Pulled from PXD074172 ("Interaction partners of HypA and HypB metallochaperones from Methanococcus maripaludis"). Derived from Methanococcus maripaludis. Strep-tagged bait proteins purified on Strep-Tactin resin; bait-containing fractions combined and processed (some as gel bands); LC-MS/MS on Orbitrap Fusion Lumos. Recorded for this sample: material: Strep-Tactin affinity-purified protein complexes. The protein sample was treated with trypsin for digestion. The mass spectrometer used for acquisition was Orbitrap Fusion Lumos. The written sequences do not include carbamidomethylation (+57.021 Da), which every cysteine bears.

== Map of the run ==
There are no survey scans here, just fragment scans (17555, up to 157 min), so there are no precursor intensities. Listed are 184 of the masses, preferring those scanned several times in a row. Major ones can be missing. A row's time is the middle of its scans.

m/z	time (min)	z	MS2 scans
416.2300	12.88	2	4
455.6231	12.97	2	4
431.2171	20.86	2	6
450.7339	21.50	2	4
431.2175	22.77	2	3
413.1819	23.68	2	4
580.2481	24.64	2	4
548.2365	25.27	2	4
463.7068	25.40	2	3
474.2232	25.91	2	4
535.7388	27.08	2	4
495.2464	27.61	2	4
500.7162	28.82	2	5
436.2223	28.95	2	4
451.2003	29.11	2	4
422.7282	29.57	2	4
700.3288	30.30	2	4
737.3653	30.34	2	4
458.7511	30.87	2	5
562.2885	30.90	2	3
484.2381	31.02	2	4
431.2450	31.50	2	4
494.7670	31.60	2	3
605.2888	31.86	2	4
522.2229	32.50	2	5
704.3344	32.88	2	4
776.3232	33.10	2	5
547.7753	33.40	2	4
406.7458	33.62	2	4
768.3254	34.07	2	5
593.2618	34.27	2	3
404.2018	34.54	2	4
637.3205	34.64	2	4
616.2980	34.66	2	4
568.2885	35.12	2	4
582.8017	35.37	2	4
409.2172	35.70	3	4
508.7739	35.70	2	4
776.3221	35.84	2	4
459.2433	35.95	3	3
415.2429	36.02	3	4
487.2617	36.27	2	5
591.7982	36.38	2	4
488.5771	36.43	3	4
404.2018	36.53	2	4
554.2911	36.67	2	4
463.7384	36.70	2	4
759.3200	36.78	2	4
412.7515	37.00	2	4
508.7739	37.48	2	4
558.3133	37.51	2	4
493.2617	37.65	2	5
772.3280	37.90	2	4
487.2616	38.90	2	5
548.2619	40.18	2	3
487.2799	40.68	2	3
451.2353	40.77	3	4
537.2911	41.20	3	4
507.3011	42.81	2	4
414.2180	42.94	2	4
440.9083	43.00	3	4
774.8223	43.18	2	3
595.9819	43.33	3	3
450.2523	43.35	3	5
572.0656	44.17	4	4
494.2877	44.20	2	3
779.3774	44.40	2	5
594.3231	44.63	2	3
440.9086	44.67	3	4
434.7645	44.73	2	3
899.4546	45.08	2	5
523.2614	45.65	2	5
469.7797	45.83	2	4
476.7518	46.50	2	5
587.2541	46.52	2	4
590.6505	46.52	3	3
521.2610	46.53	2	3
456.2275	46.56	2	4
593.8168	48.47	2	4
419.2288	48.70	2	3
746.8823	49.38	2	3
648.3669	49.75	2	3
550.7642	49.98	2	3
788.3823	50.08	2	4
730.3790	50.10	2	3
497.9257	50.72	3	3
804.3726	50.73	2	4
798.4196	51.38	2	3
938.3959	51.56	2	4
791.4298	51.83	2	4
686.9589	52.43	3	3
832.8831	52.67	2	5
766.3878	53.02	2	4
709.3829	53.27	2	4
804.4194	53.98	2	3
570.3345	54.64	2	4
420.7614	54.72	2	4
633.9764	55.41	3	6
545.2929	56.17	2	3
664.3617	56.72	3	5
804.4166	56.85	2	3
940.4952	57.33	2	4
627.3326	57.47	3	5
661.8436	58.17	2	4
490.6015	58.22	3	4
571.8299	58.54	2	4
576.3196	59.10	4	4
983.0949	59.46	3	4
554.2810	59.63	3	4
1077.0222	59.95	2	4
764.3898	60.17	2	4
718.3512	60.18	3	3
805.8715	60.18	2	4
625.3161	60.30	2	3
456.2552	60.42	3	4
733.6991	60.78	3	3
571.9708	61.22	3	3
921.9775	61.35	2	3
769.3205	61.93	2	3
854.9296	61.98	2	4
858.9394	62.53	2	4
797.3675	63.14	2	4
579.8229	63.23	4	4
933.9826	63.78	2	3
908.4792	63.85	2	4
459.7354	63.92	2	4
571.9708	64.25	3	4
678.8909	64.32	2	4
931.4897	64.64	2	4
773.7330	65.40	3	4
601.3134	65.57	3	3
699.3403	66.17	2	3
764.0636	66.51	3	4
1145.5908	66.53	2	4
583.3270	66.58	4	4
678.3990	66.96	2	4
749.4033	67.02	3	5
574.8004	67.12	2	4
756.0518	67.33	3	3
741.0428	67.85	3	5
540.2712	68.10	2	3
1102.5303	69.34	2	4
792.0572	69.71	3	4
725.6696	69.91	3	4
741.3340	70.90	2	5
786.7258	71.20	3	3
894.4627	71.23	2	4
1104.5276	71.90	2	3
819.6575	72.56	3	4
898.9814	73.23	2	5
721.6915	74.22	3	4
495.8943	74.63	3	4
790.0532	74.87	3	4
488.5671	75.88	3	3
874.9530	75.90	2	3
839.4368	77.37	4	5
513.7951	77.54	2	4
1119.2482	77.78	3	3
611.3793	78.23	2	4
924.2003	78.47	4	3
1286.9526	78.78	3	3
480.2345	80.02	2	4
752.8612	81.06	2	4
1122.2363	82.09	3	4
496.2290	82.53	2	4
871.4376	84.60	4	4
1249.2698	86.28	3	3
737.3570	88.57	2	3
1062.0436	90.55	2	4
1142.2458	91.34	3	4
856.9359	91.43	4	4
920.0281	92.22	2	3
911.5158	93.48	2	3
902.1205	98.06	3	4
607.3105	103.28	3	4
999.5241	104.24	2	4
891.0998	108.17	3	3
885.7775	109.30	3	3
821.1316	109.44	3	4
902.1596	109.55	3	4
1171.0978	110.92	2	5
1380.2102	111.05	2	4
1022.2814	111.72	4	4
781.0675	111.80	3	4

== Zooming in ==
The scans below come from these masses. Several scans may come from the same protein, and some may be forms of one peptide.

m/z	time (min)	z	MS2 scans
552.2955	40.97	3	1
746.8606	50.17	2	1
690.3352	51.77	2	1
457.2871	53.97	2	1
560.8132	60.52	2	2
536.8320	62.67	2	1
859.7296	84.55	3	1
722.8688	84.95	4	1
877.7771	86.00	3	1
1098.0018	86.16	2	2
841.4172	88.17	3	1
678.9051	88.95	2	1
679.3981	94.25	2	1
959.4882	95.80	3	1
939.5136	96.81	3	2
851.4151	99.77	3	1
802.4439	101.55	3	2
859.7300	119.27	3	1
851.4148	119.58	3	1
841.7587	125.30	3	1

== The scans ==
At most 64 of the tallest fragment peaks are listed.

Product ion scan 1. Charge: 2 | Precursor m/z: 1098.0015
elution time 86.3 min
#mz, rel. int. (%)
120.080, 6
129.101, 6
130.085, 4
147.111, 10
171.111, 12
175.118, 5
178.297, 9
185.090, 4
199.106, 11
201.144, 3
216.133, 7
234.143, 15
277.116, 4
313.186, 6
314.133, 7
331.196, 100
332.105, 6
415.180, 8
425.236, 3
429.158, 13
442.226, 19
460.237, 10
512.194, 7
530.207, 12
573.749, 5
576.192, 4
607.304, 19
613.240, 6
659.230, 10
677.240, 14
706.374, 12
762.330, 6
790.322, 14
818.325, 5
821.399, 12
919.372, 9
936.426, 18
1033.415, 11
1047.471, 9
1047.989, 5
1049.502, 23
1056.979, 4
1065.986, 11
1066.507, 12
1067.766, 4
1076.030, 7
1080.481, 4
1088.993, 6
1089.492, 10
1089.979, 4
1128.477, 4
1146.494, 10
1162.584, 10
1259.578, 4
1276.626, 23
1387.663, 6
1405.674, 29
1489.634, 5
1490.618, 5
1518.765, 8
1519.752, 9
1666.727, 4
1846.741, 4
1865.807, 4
ID: TPTDDM[+15.9949]IENLLDDVFEPSK, confident, 99%
From: Uncharacterized protein (MMP0991, Q6LYK0)
Annotation: imm(F) 120.080, y1-H2O 129.101, y1-NH3 130.085, y1 147.111, a2 171.111, internal PS 185.090, b2 199.106, y2-H2O 216.133, y2 234.143, internal FE 277.116, y3-H2O 313.186, internal PTD 314.133, y3 331.196, internal TDD 332.105, b4 415.180, internal PTDD 429.158, y4-H2O 442.226, y4 460.237, b5-H2O 512.194, b5 530.207, internal PTDDM[+15.9949] 576.192, y5 607.304, b6-CH4SO 613.240, b6-H2O 659.230, b6 677.240, y6 706.374, a7 762.330, b7 790.322, y7 821.399, b8 919.372, y8 936.426, b9 1033.415, y18 2+ 1047.471, y9 1049.502, p-H2O 2+ 1088.993, p-NH3 2+ 1089.492, b10-H2O 1128.477, b10 1146.494, y10 1162.584, b11 1259.578, y11 1276.626, y12-H2O 1387.663, y12 1405.674, b13 1489.634, y13 1518.765

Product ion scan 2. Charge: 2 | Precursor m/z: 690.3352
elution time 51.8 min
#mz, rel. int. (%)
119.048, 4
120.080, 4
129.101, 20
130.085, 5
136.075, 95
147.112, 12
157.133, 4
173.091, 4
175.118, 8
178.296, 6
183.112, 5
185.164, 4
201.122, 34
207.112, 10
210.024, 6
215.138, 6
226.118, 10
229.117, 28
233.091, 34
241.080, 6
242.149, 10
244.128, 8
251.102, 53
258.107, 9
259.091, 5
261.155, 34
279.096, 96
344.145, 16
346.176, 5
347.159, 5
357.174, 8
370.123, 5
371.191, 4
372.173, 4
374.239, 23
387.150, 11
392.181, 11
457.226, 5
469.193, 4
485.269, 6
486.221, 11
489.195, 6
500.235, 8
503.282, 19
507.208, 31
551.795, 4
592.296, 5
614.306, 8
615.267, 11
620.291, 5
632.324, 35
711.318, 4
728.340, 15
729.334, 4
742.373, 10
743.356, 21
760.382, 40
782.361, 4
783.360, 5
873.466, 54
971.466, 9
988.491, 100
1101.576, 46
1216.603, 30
ID: YDIDLQEELNK, confident, 99%
From: Uncharacterized protein (MMP0991, Q6LYK0)
Annotation: y1-H2O 129.101, y1-NH3 130.085, imm(Y) 136.075, y1 147.112, internal DI-CO 201.122, internal DI 229.117, internal EE-H2O 241.080, internal LQ 242.149, y2-NH3 244.128, a2 251.102, internal QE 258.107, internal EE 259.091, y2 261.155, b2 279.096, internal DID 344.145, internal DLQ 357.174, internal LQE 371.191, internal EEL 372.173, y3 374.239, internal QEE 387.150, b3 392.181, internal DIDL 457.226, y4-H2O 485.269, internal DLQE 486.221, b4-H2O 489.195, internal LQEE 500.235, y4 503.282, b4 507.208, a5 592.296, b5 620.291, y5 632.324, y6-H2O 742.373, y6-NH3 743.356, y6 760.382, y7 873.466, y8-NH3 971.466, y8 988.491, y9 1101.576, y10 1216.603

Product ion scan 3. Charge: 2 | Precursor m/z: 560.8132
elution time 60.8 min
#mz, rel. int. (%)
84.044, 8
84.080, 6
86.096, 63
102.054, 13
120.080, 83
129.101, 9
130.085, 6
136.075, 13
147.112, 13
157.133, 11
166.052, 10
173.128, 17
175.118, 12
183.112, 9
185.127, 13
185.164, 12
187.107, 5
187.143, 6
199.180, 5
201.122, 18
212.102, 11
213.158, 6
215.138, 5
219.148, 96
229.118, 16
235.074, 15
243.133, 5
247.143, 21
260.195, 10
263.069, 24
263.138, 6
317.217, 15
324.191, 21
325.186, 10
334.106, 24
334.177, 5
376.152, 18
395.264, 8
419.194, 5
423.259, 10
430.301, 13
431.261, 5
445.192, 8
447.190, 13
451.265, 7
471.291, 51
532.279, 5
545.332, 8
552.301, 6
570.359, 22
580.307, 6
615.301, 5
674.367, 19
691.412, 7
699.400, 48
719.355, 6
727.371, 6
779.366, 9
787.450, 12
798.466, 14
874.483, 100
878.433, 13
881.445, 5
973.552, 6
ID: FVSIEDIGIK, confident, 99%
From: Haloacid dehalogenase/epoxide hydrolase:ATPase, E1-E2 type:Heavy metal transport/detoxification protein (MMP1165, Q6LY28)
Annotation: imm(E-H2O) 84.044, imm(K-NH3) 84.080, imm(L/I) 86.096, imm(E) 102.054, imm(F) 120.080, y1-H2O 129.101, y1-NH3 130.085, y1 147.112, internal SI-CO 173.128, internal SI-H2O 183.112, internal VS 187.107, internal SI 201.122, internal IE-CO 215.138, a2 219.148, internal DI 229.118, internal IE 243.133, b2 247.143, y2 260.195, y3 317.217, b3 334.177, y4 430.301, internal SIED 445.192, y5 545.332, p-NH3 2+ 552.301, y6 674.367, y7 787.450, y8 874.483, y9 973.552

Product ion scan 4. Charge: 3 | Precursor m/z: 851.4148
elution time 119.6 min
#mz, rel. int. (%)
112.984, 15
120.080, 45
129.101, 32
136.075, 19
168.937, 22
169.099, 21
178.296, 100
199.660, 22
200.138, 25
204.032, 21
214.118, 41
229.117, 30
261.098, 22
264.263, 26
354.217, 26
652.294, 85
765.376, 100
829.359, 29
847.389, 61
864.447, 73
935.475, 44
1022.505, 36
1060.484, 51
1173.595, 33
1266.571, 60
ID: M[+15.9949]DGVESIVVNLLDESAVINFDEK, fairly confident, 90%
From: Haloacid dehalogenase/epoxide hydrolase:ATPase, E1-E2 type:Heavy metal transport/detoxification protein (MMP1165, Q6LY28)
Annotation: imm(F) 120.080, y1-H2O 129.101, internal VN 214.118, internal VE 229.117, y5 652.294, y6 765.376, b8 847.389, y7 864.447, y8 935.475, y9 1022.505, b10 1060.484, b11 1173.595, y11 1266.571

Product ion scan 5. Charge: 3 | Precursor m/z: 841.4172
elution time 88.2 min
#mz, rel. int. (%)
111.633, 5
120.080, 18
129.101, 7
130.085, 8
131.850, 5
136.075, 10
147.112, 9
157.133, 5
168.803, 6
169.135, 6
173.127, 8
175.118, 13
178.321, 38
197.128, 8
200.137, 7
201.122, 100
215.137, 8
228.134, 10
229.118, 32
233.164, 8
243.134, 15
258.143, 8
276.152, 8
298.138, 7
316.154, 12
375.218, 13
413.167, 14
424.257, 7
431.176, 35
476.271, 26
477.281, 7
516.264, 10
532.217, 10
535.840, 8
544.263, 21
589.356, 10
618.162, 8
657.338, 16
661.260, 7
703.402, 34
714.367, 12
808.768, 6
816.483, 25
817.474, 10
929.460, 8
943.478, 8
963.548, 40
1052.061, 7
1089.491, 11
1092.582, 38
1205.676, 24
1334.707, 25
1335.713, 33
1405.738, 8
ID: DISDILGM[+15.9949]NNVEIEFLNITVEK, fairly confident, 90%
From: Uncharacterized protein (MMP0991, Q6LYK0)
Annotation: imm(F) 120.080, y1-H2O 129.101, y1-NH3 130.085, y1 147.112, internal IT-H2O 197.128, internal LN-CO 200.137, a2 201.122, internal IT 215.137, internal LN 228.134, b2 229.118, internal EI 243.134, y2-H2O 258.143, y2 276.152, b3-H2O 298.138, b3 316.154, y3 375.218, b4-H2O 413.167, b4 431.176, y4 476.271, a5 516.264, b5 544.263, y5 589.356, b6 657.338, y6 703.402, b7 714.367, y7 816.483, y8 963.548, b10 1089.491, y9 1092.582, y10 1205.676, y11 1334.707, y11 13C 1335.713

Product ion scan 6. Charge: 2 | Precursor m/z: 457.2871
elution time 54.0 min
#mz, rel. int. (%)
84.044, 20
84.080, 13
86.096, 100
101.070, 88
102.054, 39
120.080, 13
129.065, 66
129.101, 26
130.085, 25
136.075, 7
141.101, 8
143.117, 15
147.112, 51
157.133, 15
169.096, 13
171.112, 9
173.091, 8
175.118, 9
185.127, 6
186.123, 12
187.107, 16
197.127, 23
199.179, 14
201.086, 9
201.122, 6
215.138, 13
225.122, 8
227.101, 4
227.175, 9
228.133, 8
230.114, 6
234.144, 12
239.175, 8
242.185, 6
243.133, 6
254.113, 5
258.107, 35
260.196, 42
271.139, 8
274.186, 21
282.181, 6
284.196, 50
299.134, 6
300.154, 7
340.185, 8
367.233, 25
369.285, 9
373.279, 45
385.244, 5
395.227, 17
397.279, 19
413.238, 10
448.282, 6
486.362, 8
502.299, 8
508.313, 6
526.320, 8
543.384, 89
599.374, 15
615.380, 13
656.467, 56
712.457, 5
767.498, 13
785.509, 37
ID: GAELGILIK, confident, 99%
From: Haloacid dehalogenase/epoxide hydrolase:ATPase, E1-E2 type:Heavy metal transport/detoxification protein (MMP1165, Q6LY28)
Annotation: imm(E-H2O) 84.044, imm(K-NH3) 84.080, imm(L/I) 86.096, a2 101.070, imm(E) 102.054, b2 129.065, y1-H2O 129.101, y1-NH3 130.085, internal LG-CO 143.117, y1 147.112, internal LG 171.112, internal AE-CO 173.091, internal IL-CO 199.179, internal AE 201.086, internal EL-CO 215.138, internal EL-H2O 225.122, internal IL 227.175, a3 230.114, y2-H2O 242.185, internal EL 243.133, b3 258.107, y2 260.196, internal LGI 284.196, internal ELG 300.154, y3 373.279, internal LGIL 397.279, internal ELGI 413.238, p-H2O 2+ 448.282, y4 486.362, y5 543.384, y6 656.467, y7-H2O 767.498, y7 785.509

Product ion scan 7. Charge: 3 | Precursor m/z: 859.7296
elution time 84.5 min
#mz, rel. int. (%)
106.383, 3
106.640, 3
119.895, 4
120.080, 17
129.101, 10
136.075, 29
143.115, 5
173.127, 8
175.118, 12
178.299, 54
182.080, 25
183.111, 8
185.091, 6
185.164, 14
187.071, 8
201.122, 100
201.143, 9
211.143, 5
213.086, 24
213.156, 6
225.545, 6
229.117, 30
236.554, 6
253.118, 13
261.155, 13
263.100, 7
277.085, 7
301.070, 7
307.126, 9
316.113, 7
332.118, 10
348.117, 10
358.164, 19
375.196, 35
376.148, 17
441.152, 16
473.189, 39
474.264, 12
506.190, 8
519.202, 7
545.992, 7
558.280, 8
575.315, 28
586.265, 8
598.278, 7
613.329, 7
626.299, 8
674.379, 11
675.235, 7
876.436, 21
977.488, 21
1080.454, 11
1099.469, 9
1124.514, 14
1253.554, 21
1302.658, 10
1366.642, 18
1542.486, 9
ID: DIEDIFDSYIIEM[+15.9949]TSDVTVNNK, tentative, 50%; else DIEDLFDSYIIEM[+15.9949]TSDVTVNNK, tentative, 50%
The sequence fits with Ile and with Leu.
From: Uncharacterized protein (MMP0991, Q6LYK0)
Annotation (first sequence): imm(F) 120.080, y1-H2O 129.101, imm(Y) 136.075, a2 201.122, b2 229.117, y2 261.155, internal FD 263.100, internal EM[+15.9949] 277.085, b3 358.164, y3 375.196, b4 473.189, y4 474.264, y5-NH3 558.280, y5 575.315, b5 586.265, y6 674.379, y8 876.436, y9 977.488, b9-H2O 1080.454, y10 1124.514, y11 1253.554, y12 1366.642

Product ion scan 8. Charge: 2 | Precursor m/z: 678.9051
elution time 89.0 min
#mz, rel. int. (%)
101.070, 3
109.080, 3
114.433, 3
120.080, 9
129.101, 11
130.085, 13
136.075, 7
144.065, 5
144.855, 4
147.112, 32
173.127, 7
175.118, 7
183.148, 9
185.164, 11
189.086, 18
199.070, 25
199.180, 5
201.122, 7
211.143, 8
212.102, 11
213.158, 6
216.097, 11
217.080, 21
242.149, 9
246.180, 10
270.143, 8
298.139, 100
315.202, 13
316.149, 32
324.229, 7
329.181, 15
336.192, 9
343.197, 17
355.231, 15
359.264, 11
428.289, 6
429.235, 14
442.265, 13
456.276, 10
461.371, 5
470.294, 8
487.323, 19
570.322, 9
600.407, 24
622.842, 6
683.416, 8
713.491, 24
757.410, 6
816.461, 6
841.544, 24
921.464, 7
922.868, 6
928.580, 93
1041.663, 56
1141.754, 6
ID: DTVLSQIIQLVK, confident, 99%
From: Haloacid dehalogenase/epoxide hydrolase:ATPase, E1-E2 type:Heavy metal transport/detoxification protein (MMP1165, Q6LY28)
Annotation: imm(Q) 101.070, y1-H2O 129.101, y1-NH3 130.085, y1 147.112, internal TV-CO 173.127, internal VL-CO 185.164, a2 189.086, b2-H2O 199.070, internal TV 201.122, internal VL 213.158, internal SQ 216.097, b2 217.080, internal QI 242.149, y2 246.180, b3-H2O 298.139, b3 316.149, internal LSQ 329.181, internal QII 355.231, y3 359.264, b4 429.235, internal LSQI 442.265, y8-NH3 2+ 456.276, y4-NH3 470.294, y4 487.323, y5 600.407, y6 713.491, b7 757.410, y7 841.544, y8 928.580, y9 1041.663

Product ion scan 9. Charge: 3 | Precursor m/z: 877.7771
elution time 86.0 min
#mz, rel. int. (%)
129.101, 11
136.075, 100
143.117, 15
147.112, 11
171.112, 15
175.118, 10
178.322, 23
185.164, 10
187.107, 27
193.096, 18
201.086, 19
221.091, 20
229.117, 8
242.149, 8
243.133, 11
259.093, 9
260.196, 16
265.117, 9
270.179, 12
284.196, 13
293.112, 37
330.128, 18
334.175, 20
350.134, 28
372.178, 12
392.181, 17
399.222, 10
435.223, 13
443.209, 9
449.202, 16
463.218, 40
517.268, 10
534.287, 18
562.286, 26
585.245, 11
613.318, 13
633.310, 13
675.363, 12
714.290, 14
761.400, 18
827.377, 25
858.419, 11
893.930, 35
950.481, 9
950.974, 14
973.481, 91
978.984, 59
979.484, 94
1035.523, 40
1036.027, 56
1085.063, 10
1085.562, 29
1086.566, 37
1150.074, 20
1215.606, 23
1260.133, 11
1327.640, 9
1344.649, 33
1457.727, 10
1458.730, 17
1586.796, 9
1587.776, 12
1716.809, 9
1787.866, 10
ID: LGYEVLGIAEEIEELPDKEDELK, confident, 99%
From: Haloacid dehalogenase/epoxide hydrolase:ATPase, E1-E2 type:Heavy metal transport/detoxification protein (MMP1165, Q6LY28)
Annotation: y1-H2O 129.101, imm(Y) 136.075, a2 143.117, y1 147.112, b2 171.112, internal GY-CO 193.096, internal AE 201.086, internal GY 221.091, internal EV 229.117, internal GIA 242.149, internal EI 243.133, internal EE 259.093, y2 260.196, internal YE-CO 265.117, internal VLG 270.179, internal LGI 284.196, internal YE 293.112, internal AEE 330.128, b3 334.175, internal GYE 350.134, internal EEI 372.178, internal YEV 392.181, internal EVLG 399.222, a4 435.223, internal IAEE 443.209, internal GYEV 449.202, b4 463.218, a5 534.287, b5 562.286, y5 633.310, b6 675.363, internal PDKEDE 714.290, y6 761.400, y14 2+ 858.419, y15 2+ 893.930, y16 2+ 950.481, y8 973.481, y17 2+ 978.984, y17 2+ 13C 979.484, y18 2+ 1035.523, y18 2+ 13C 1036.027, y19 2+ 1085.063, y9 1086.566, y10 1215.606, y11-NH3 1327.640, y11 1344.649, y12 1457.727, y12 13C 1458.730, y13 1586.796

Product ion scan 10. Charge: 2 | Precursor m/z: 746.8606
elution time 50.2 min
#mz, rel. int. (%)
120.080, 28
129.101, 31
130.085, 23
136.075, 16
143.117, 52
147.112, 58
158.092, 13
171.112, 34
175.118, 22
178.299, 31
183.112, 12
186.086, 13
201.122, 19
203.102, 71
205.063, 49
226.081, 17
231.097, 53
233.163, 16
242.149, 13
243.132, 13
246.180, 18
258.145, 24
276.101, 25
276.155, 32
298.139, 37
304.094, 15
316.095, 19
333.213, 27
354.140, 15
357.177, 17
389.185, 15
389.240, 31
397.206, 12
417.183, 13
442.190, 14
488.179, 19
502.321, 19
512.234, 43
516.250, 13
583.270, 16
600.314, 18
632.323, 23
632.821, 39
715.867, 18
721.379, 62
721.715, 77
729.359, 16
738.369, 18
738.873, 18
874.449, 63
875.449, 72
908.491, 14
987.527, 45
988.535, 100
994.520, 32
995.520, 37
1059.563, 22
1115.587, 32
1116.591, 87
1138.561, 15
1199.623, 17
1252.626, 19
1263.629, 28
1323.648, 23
ID: TEM[+15.9949]GAIENELLEK, confident, 99%
From: Uncharacterized protein (MMP0991, Q6LYK0)
Annotation: y1-H2O 129.101, y1-NH3 130.085, y1 147.112, a2 203.102, b2 231.097, internal GAI 242.149, y2-H2O 258.145, internal M[+15.9949]GA 276.101, y2 276.155, internal IEN 357.177, internal M[+15.9949]GAI 389.185, y3 389.240, b5-CH4SO 442.190, b5-H2O 488.179, y4 502.321, y7 874.449, y8 987.527, y10 1115.587

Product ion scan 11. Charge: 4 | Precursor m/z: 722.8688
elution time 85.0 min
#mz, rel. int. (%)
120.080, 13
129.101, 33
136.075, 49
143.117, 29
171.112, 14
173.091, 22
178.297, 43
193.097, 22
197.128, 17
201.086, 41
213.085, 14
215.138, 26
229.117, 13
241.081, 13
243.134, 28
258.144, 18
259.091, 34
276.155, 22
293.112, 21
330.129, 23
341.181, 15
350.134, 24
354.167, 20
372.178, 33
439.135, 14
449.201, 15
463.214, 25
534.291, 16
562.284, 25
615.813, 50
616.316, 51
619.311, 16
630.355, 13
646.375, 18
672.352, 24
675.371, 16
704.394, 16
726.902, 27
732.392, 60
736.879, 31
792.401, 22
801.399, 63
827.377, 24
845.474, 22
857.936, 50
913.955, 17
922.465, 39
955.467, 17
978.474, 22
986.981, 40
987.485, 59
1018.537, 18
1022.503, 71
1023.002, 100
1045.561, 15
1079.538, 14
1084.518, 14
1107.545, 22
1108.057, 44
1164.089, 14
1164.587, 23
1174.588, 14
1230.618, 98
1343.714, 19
Compared with scan 9, this peptide measures about 257.14 Da heavier. Shared peaks include scan 9's b2, b4, b5 and b6. Shifted by that mass, divided by the ion's charge: scan 9's y6 to 1018.537 (y8 here), y8 to 1230.618 (y10 here), y9 to 1343.714 (y11 here), y14 2+ to 986.981 (y16 2+ here), y15 2+ to 1022.503 (y17 2+ here).
ID: LGYEVLGIAEEIEELPDKEDELKEK, confident, 99%
From: Haloacid dehalogenase/epoxide hydrolase:ATPase, E1-E2 type:Heavy metal transport/detoxification protein (MMP1165, Q6LY28)
Annotation: y1-H2O 129.101, imm(Y) 136.075, a2 143.117, b2 171.112, internal AE-CO 173.091, internal AE 201.086, internal PD 213.085, internal EI-CO 215.138, internal EV 229.117, internal EE-H2O 241.081, internal EI 243.134, y2-H2O 258.144, internal EE 259.091, y2 276.155, internal YE 293.112, internal AEE 330.129, internal PDK 341.181, internal GYE 350.134, internal EEI-H2O 354.167, internal EEI 372.178, internal GYEV 449.201, b4 463.214, a5 534.291, b5 562.284, y10 2+ 615.813, y10 2+ 13C 616.316, y5 646.375, y11 2+ 672.352, b6 675.371, a7 704.394, b7 732.392, y12 2+ 736.879, y13-H2O 2+ 792.401, y13 2+ 801.399, b8 845.474, y14 2+ 857.936, y15-NH3 2+ 913.955, y15 2+ 922.465, y16-NH3 2+ 978.474, y16 2+ 986.981, y16 2+ 13C 987.485, y8 1018.537, y17 2+ 1022.503, y17 2+ 13C 1023.002, b10 1045.561, y19 2+ 1107.545, y20 2+ 1164.089, y20 2+ 13C 1164.587, b11 1174.588, y10 1230.618, y11 1343.714

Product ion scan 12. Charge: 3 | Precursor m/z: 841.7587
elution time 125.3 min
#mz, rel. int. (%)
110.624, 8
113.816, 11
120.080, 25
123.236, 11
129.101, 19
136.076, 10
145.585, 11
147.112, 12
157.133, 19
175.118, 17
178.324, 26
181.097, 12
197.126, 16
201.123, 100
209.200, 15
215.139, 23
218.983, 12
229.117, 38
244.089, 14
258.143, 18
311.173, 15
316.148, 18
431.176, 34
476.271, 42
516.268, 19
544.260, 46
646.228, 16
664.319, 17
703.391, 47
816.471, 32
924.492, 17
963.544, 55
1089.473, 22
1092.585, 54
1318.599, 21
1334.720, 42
ID: DISDILGM[+15.9949]NNVEIEFLNITVEK via the M+1 peak, confident, 99%
From: Uncharacterized protein (MMP0991, Q6LYK0)
Annotation: imm(F) 120.080, y1-H2O 129.101, y1 147.112, internal IT-H2O 197.126, a2 201.123, internal IT 215.139, b2 229.117, y2-H2O 258.143, b3 316.148, b4 431.176, y4 476.271, b5 544.260, y6 703.391, y7 816.471, y8 963.544, b10 1089.473, y9 1092.585, y11 1334.720

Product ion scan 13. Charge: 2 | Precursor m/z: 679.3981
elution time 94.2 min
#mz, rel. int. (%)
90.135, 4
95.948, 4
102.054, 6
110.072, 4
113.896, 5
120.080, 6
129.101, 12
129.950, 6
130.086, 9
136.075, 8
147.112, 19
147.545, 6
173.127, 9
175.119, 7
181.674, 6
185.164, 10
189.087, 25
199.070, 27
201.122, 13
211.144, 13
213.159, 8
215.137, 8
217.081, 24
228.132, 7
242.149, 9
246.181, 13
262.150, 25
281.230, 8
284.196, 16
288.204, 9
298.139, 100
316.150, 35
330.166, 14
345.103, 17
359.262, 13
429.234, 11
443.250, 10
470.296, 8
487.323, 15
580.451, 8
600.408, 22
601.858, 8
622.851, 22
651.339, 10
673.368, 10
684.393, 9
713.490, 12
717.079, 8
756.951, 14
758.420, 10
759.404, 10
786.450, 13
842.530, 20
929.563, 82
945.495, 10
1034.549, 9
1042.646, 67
Relative to scan 8, the neutral mass is about 0.99 Da heavier. The peaks in common include scan 8's b3, b4, y1, y2, y3, y4, y5 and y6. Moved by the same mass: that scan's y7 to 842.530, y8 to 929.563, y9 to 1042.646.
ID: DTVLSQ[+0.9840]IIQLVK, confident, 99%
From: Haloacid dehalogenase/epoxide hydrolase:ATPase, E1-E2 type:Heavy metal transport/detoxification protein (MMP1165, Q6LY28)
Annotation: y1-H2O 129.101, y1-NH3 130.086, y1 147.112, internal TV-CO 173.127, internal VL-CO 185.164, a2 189.087, b2-H2O 199.070, internal TV 201.122, internal VL 213.159, b2 217.081, internal IQ 242.149, y2 246.181, b3-H2O 298.139, b3 316.150, internal LSQ[+0.9840] 330.166, y3 359.262, b4 429.234, internal LSQ[+0.9840]I 443.250, y4-NH3 470.296, y4 487.323, y5 600.408, y6 713.490, y7 842.530, y8 929.563, y9 1042.646

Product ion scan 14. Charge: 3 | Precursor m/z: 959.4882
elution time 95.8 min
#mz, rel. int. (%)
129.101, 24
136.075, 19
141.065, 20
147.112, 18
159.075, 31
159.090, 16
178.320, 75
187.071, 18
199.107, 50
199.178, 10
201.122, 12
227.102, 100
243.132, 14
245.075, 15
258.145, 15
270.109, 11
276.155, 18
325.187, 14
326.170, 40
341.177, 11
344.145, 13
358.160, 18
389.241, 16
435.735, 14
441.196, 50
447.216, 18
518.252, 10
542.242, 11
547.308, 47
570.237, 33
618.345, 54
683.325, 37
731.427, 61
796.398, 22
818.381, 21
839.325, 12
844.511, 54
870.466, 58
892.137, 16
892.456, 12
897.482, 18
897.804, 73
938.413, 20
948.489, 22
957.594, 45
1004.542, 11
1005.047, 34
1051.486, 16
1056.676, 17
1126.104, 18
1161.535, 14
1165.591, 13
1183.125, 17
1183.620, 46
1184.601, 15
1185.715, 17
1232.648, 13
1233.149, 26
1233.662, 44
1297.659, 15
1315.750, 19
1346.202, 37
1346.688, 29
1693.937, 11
ID: GEPEVDEIISDYSKEEVLLIAGTLEK, confident, 99%
From: Haloacid dehalogenase/epoxide hydrolase:ATPase, E1-E2 type:Heavy metal transport/detoxification protein (MMP1165, Q6LY28)
Annotation: y1-H2O 129.101, imm(Y) 136.075, y1 147.112, a2 159.075, b2 187.071, y2-H2O 258.145, y2 276.155, internal PEV 326.170, internal EVD 344.145, internal DEI 358.160, y3 389.241, internal PEVD 441.196, y5 547.308, internal PEVDE 570.237, y6 618.345, internal PEVDEI 683.325, y7 731.427, y8 844.511, y9 957.594, y18 2+ 1004.542, b10-H2O 1051.486, y10 1056.676, b21 2+ 1165.591, y21 2+ 1183.125, y21 2+ 13C 1183.620, y11 1185.715, y22 2+ 1232.648, y22 2+ 13C 1233.149

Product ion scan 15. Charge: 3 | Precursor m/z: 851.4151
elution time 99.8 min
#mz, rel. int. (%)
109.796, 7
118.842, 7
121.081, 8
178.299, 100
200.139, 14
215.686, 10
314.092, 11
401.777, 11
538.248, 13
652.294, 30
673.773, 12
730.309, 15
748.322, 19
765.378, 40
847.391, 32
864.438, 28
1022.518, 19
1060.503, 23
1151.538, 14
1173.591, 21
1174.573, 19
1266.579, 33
Same precursor as scan 4, but 20 min earlier. Shared peaks include that scan's b8, b10, b11, y5, y6, y7, y9 and y11.
ID: M[+15.9949]DGVESIVVNLLDESAVINFDEK, confident, 99%
From: Haloacid dehalogenase/epoxide hydrolase:ATPase, E1-E2 type:Heavy metal transport/detoxification protein (MMP1165, Q6LY28)
Annotation: y4 538.248, y5 652.294, b7-H2O 730.309, b7 748.322, y6 765.378, b8 847.391, y7 864.438, y9 1022.518, b10 1060.503, y10 1151.538, b11 1173.591, y11 1266.579

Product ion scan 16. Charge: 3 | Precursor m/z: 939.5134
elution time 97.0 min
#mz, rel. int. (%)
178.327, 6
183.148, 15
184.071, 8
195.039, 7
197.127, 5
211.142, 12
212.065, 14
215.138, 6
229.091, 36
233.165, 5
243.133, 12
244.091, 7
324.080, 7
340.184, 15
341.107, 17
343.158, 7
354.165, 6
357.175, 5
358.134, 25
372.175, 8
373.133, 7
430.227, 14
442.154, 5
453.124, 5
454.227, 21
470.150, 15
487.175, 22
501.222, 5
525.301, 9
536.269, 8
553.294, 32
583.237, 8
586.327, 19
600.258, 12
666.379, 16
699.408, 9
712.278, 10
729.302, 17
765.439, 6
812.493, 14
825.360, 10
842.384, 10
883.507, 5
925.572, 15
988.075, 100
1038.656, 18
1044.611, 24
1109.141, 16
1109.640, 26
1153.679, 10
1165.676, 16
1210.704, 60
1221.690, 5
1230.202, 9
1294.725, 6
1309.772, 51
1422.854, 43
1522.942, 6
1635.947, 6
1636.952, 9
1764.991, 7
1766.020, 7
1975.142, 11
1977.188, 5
ID: NNEELEIPIENVIVGDILLIRPGEK, confident, 99%
From: Haloacid dehalogenase/epoxide hydrolase:ATPase, E1-E2 type:Heavy metal transport/detoxification protein (MMP1165, Q6LY28)
Annotation: internal IP-CO 183.148, internal IP 211.142, b2-NH3 212.065, internal EL-CO 215.138, b2 229.091, internal EL 243.133, internal NE 244.091, internal EIP 340.184, b3-NH3 341.107, internal ENV 343.158, internal EEL-H2O 354.165, internal IEN 357.175, b3 358.134, internal EEL 372.175, internal NEE 373.133, y4 430.227, internal PIEN 454.227, b4-NH3 470.150, b4 487.175, internal PIENV 553.294, b5-NH3 583.237, y5 586.327, b5 600.258, internal PIENVI 666.379, y6 699.408, b6-NH3 712.278, b6 729.302, y7 812.493, b7-NH3 825.360, b7 842.384, y8 925.572, y18 2+ 988.075, y9 1038.656, y19 2+ 1044.611, y20 2+ 1109.141, y20 2+ 13C 1109.640, y10 1153.679, y21 2+ 1165.676, y11 1210.704, y22-NH3 2+ 1221.690, y22 2+ 1230.202, y23 2+ 1294.725, y12 1309.772, y13 1422.854, y15 1635.947, y15 13C 1636.952, y16 1764.991, y18 1975.142

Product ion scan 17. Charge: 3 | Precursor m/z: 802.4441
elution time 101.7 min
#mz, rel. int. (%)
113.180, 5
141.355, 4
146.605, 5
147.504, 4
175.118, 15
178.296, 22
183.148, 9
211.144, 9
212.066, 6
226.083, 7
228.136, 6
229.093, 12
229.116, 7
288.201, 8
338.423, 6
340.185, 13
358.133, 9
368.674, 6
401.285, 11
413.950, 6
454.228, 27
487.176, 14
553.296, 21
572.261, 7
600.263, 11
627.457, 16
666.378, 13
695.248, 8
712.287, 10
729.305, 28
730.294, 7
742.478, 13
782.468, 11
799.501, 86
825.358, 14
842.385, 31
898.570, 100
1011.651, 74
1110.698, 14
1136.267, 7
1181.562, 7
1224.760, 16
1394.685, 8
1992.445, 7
Relative to scan 16, the neutral mass is about 411.21 Da lighter. Recurring here: scan 16's b2, b3, b4, b5, b6 and b7. Shifted by that mass: that scan's y5 to 175.118 (y1 here), y6 to 288.201 (y2 here), y7 to 401.285 (y3 here), y9 to 627.457 (y5 here), y10 to 742.478 (y6 here).
ID: NNEELEIPIENVIVGDILLIR, confident, 99%
From: Haloacid dehalogenase/epoxide hydrolase:ATPase, E1-E2 type:Heavy metal transport/detoxification protein (MMP1165, Q6LY28)
Annotation: y1 175.118, internal IP-CO 183.148, internal IP 211.144, b2-NH3 212.066, b2 229.093, internal DI 229.116, y2 288.201, internal EIP 340.185, b3 358.133, y3 401.285, internal PIEN 454.228, b4 487.176, internal PIENV 553.296, a5 572.261, b5 600.263, y5 627.457, internal PIENVI 666.378, b6 729.305, y6 742.478, y14 2+ 782.468, y7 799.501, b7-NH3 825.358, b7 842.385, y8 898.570, y9 1011.651, b10 1181.562, y11 1224.760, b12 1394.685

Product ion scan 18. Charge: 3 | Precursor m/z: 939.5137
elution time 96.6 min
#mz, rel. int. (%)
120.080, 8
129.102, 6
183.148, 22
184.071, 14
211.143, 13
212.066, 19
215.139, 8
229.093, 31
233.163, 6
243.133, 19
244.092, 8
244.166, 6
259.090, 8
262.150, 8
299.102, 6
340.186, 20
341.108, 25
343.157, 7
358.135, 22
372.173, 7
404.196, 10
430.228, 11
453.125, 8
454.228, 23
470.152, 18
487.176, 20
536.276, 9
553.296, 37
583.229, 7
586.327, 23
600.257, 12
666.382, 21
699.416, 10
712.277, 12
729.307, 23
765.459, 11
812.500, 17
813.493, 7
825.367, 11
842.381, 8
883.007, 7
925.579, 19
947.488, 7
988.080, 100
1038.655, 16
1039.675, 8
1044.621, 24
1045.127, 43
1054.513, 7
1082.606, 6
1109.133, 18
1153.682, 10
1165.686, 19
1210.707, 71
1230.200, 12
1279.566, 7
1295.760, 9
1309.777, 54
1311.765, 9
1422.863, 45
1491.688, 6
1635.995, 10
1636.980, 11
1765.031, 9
Same precursor as scan 16 and at about the same time. The peaks in common include that scan's y11, y12, y13, y18 2+, y19 2+, y20 2+, y21 2+ and y22 2+.
ID: NNEELEIPIENVIVGDILLIRPGEK, confident, 99%
From: Haloacid dehalogenase/epoxide hydrolase:ATPase, E1-E2 type:Heavy metal transport/detoxification protein (MMP1165, Q6LY28)
Annotation: y1-H2O 129.102, internal IP-CO 183.148, internal IP 211.143, b2-NH3 212.066, internal EL-CO 215.139, b2 229.093, internal EL 243.133, internal NE 244.092, internal EE 259.090, internal EIP 340.186, b3-NH3 341.108, internal ENV 343.157, b3 358.135, internal EEL 372.173, y4 430.228, internal PIEN 454.228, b4-NH3 470.152, b4 487.176, internal PIENV 553.296, b5-NH3 583.229, y5 586.327, b5 600.257, internal PIENVI 666.382, y6 699.416, b6-NH3 712.277, b6 729.307, y7 812.500, b7-NH3 825.367, b7 842.381, y16 2+ 883.007, y8 925.579, y18 2+ 988.080, y9 1038.655, y19 2+ 1044.621, y19 2+ 13C 1045.127, y20 2+ 1109.133, y10 1153.682, y21 2+ 1165.686, y11 1210.707, y22 2+ 1230.200, y12 1309.777, y13 1422.863, y15 1635.995, y16 1765.031

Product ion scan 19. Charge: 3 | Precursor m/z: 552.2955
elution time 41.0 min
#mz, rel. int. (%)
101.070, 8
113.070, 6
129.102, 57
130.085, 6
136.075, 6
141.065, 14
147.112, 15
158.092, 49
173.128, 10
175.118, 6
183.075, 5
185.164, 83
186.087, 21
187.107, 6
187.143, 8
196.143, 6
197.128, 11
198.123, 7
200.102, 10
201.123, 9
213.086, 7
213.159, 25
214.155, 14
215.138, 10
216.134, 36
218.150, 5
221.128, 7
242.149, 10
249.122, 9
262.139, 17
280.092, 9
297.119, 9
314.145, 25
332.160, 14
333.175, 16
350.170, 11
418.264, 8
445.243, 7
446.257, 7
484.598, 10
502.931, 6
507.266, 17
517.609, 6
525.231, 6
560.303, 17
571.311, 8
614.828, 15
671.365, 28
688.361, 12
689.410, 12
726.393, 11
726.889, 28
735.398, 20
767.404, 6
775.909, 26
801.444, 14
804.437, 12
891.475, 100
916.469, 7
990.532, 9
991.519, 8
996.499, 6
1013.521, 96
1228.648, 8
ID: NAQISKPDIQNLADK, fairly confident, 95%
From: Haloacid dehalogenase/epoxide hydrolase:ATPase, E1-E2 type:Heavy metal transport/detoxification protein (MMP1165, Q6LY28)
Annotation: imm(Q) 101.070, y1-H2O 129.102, y1-NH3 130.085, y1 147.112, a2 158.092, internal IS-CO 173.128, b2 186.087, internal SK-H2O 198.123, internal AQ 200.102, internal IS 201.123, internal PD 213.086, internal QI-CO 214.155, internal SK 216.134, internal QI 242.149, y2 262.139, b3-NH3 297.119, b3 314.145, y3 333.175, y4 446.257, y9 2+ 507.266, y5 560.303, y10 2+ 571.311, y11 2+ 614.828, y12 2+ 671.365, y6 688.361, y13-H2O 2+ 726.393, y13-NH3 2+ 726.889, y13 2+ 735.398, y7 801.444, y8 916.469, y9-NH3 996.499, y9 1013.521, y11 1228.648

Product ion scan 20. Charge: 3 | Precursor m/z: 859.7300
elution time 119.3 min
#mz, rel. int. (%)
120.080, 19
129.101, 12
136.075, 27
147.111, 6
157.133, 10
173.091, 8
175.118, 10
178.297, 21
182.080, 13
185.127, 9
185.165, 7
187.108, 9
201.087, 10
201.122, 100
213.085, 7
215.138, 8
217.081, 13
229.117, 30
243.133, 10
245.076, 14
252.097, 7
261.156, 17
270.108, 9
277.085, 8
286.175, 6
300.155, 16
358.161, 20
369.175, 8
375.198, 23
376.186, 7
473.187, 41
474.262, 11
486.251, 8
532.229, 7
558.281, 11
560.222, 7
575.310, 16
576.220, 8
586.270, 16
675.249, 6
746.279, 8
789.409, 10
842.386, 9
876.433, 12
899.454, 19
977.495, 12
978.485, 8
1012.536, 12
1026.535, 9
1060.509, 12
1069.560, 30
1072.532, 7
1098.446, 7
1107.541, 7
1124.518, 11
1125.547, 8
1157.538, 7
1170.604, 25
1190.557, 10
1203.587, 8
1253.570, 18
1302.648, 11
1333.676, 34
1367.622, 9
ID: DIEDIFDSYIIEM[+15.9949]TSDVTVNNK, tentative, 50%; else DIEDLFDSYIIEM[+15.9949]TSDVTVNNK, tentative, 50%
The sequence fits with Ile and with Leu.
From: Uncharacterized protein (MMP0991, Q6LYK0)
Annotation (first sequence): imm(F) 120.080, y1-H2O 129.101, imm(Y) 136.075, y1 147.111, a2 201.122, internal IE-CO 215.138, internal ED-CO 217.081, b2 229.117, internal IE 243.133, internal ED 245.076, y2 261.156, internal EM[+15.9949] 277.085, b3 358.161, y3 375.198, internal DIF 376.186, b4 473.187, y4 474.262, y5-NH3 558.281, y5 575.310, b5 586.270, y7 789.409, y8 876.433, y9 977.495, b9 1098.446, y10 1124.518, y11 1253.570, y12-CH4SO 1302.648

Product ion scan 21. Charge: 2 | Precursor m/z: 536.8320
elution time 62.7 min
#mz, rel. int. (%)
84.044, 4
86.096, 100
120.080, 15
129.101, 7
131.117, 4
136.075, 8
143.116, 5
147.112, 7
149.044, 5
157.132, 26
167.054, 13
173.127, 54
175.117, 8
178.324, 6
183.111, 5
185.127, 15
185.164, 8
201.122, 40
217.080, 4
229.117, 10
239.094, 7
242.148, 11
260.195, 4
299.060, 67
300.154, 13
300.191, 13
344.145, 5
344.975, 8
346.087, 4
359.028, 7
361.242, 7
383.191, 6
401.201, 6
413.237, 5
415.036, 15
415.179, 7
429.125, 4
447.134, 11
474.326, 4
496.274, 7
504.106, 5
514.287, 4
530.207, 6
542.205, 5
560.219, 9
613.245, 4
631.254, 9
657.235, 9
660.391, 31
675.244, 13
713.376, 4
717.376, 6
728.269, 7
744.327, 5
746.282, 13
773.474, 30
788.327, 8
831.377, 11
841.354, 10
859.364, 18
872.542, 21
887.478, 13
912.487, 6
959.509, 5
ID: SLVLGEITIK, confident, 99%
From: 4Fe-4S ferredoxin (HNP87_000485, A0A7J9NGY5)
Annotation: imm(E-H2O) 84.044, imm(L/I) 86.096, y1-H2O 129.101, y1 147.112, a2 173.127, b2-H2O 183.111, b2 201.122, y2 260.195, internal LGE 300.154, b3 300.191, y3 361.242, internal GEIT 401.201, internal LGEI 413.237, y4 474.326, y6 660.391, y7 773.474, y8 872.542

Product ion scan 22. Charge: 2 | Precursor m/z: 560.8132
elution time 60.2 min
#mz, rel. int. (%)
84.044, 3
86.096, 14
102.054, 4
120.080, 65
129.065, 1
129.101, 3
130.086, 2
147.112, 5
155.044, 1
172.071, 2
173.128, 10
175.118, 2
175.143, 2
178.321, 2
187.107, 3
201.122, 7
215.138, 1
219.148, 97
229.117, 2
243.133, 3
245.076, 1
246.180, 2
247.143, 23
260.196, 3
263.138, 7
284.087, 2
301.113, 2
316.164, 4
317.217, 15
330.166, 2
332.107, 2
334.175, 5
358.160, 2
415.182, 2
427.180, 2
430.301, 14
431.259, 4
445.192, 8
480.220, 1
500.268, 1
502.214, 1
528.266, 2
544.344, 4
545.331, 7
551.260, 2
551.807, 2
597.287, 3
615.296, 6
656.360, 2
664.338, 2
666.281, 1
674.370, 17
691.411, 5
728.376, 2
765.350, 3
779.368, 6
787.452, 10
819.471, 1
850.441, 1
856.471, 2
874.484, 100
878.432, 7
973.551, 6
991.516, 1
The same precursor as scan 3. The peaks in common include that scan's y2, y3, y4, y5, y6, y7, y8 and y9.
ID: FVSIEDIGIK, confident, 99%
From: Haloacid dehalogenase/epoxide hydrolase:ATPase, E1-E2 type:Heavy metal transport/detoxification protein (MMP1165, Q6LY28)
Annotation: imm(E-H2O) 84.044, imm(L/I) 86.096, imm(E) 102.054, imm(F) 120.080, y1-H2O 129.101, y1-NH3 130.086, y1 147.112, internal SI-CO 173.128, internal VS 187.107, internal SI 201.122, internal IE-CO 215.138, a2 219.148, internal DI 229.117, internal IE 243.133, internal ED 245.076, b2 247.143, y2 260.196, b3-H2O 316.164, y3 317.217, internal SIE 330.166, b3 334.175, internal IED 358.160, internal EDIG 415.182, y4 430.301, internal SIED 445.192, y5 545.331, p-H2O 2+ 551.807, y6-H2O 656.360, y6 674.370, y7 787.452, y8-H2O 856.471, y8 874.484, y9 973.551

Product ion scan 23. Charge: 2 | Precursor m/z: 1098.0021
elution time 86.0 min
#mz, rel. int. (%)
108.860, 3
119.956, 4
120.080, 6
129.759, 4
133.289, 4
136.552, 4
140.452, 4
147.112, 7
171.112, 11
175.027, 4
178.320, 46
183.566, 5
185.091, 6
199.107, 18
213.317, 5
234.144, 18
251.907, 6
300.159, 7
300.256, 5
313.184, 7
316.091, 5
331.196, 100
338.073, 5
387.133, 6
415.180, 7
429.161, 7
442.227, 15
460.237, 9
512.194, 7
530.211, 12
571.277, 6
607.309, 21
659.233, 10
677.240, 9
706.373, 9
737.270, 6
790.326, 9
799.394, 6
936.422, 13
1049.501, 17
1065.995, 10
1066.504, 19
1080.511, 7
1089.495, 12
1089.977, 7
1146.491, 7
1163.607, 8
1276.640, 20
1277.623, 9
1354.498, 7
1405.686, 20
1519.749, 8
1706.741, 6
Same precursor as scan 1 and at about the same time. Shared peaks include that scan's y3, y4, y5, y6, y8, y9, y11 and y12.
ID: TPTDDM[+15.9949]IENLLDDVFEPSK, confident, 99%
From: Uncharacterized protein (MMP0991, Q6LYK0)
Annotation: imm(F) 120.080, y1 147.112, a2 171.112, internal PS 185.091, b2 199.107, y2 234.144, y3-H2O 313.184, y3 331.196, b4 415.180, internal PTDD 429.161, y4-H2O 442.227, y4 460.237, b5-H2O 512.194, b5 530.211, y5 607.309, b6-H2O 659.233, b6 677.240, y6 706.373, b7 790.326, y8 936.422, y9 1049.501, p-CH4SO 2+ 1065.995, p-CH4SO 2+ 13C 1066.504, p-NH3 2+ 1089.495, b10 1146.491, y11 1276.640, y12 1405.686

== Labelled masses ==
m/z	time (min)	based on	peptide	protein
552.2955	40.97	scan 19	NAQISKPDIQNLADK	Haloacid dehalogenase/epoxide hydrolase:ATPase, E1-E2 type:Heavy metal transport/detoxification protein (Q6LY28)
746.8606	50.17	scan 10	TEM[+15.9949]GAIENELLEK	Uncharacterized protein (Q6LYK0)
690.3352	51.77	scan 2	YDIDLQEELNK	Uncharacterized protein (Q6LYK0)
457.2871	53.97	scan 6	GAELGILIK	Haloacid dehalogenase/epoxide hydrolase:ATPase, E1-E2 type:Heavy metal transport/detoxification protein (Q6LY28)
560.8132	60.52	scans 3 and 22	FVSIEDIGIK	Haloacid dehalogenase/epoxide hydrolase:ATPase, E1-E2 type:Heavy metal transport/detoxification protein (Q6LY28)
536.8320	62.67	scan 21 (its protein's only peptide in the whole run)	SLVLGEITIK	4Fe-4S ferredoxin (A0A7J9NGY5) (rests on one peptide)
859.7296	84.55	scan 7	DIEDIFDSYIIEM[+15.9949]TSDVTVNNK (I or L uncertain)	Uncharacterized protein (Q6LYK0)
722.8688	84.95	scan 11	LGYEVLGIAEEIEELPDKEDELKEK	Haloacid dehalogenase/epoxide hydrolase:ATPase, E1-E2 type:Heavy metal transport/detoxification protein (Q6LY28)
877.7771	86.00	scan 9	LGYEVLGIAEEIEELPDKEDELK	Haloacid dehalogenase/epoxide hydrolase:ATPase, E1-E2 type:Heavy metal transport/detoxification protein (Q6LY28)
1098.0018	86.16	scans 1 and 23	TPTDDM[+15.9949]IENLLDDVFEPSK	Uncharacterized protein (Q6LYK0)
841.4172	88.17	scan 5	DISDILGM[+15.9949]NNVEIEFLNITVEK	Uncharacterized protein (Q6LYK0)
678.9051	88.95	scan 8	DTVLSQIIQLVK	Haloacid dehalogenase/epoxide hydrolase:ATPase, E1-E2 type:Heavy metal transport/detoxification protein (Q6LY28)
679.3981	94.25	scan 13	DTVLSQ[+0.9840]IIQLVK	Haloacid dehalogenase/epoxide hydrolase:ATPase, E1-E2 type:Heavy metal transport/detoxification protein (Q6LY28)
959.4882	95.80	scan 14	GEPEVDEIISDYSKEEVLLIAGTLEK	Haloacid dehalogenase/epoxide hydrolase:ATPase, E1-E2 type:Heavy metal transport/detoxification protein (Q6LY28)
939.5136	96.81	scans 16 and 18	NNEELEIPIENVIVGDILLIRPGEK	Haloacid dehalogenase/epoxide hydrolase:ATPase, E1-E2 type:Heavy metal transport/detoxification protein (Q6LY28)
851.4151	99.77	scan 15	M[+15.9949]DGVESIVVNLLDESAVINFDEK	Haloacid dehalogenase/epoxide hydrolase:ATPase, E1-E2 type:Heavy metal transport/detoxification protein (Q6LY28)
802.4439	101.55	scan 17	NNEELEIPIENVIVGDILLIR	Haloacid dehalogenase/epoxide hydrolase:ATPase, E1-E2 type:Heavy metal transport/detoxification protein (Q6LY28)
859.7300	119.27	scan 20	DIEDIFDSYIIEM[+15.9949]TSDVTVNNK (I or L uncertain)	Uncharacterized protein (Q6LYK0)
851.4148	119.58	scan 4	M[+15.9949]DGVESIVVNLLDESAVINFDEK	Haloacid dehalogenase/epoxide hydrolase:ATPase, E1-E2 type:Heavy metal transport/detoxification protein (Q6LY28)
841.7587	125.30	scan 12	DISDILGM[+15.9949]NNVEIEFLNITVEK via the M+1 peak	Uncharacterized protein (Q6LYK0)

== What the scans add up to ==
- Scans 1, 2, 5, 7, 10, 12, 20 and 23: 5 peptides of Uncharacterized protein (MMP0991, Q6LYK0). These scans cover residues 291-322, 370-391, 410-420 and 498-519 of its 528 residues.
- Scans 3, 4, 6, 8, 9, 11, 13, 14, 15, 16, 17, 18, 19 and 22: 10 peptides of Haloacid dehalogenase/epoxide hydrolase:ATPase, E1-E2 type:Heavy metal transport/detoxification protein (MMP1165, Q6LY28). These scans cover residues 26-58, 62-86, 219-243, 298-324, 384-392 and 417-442 of its 723 residues.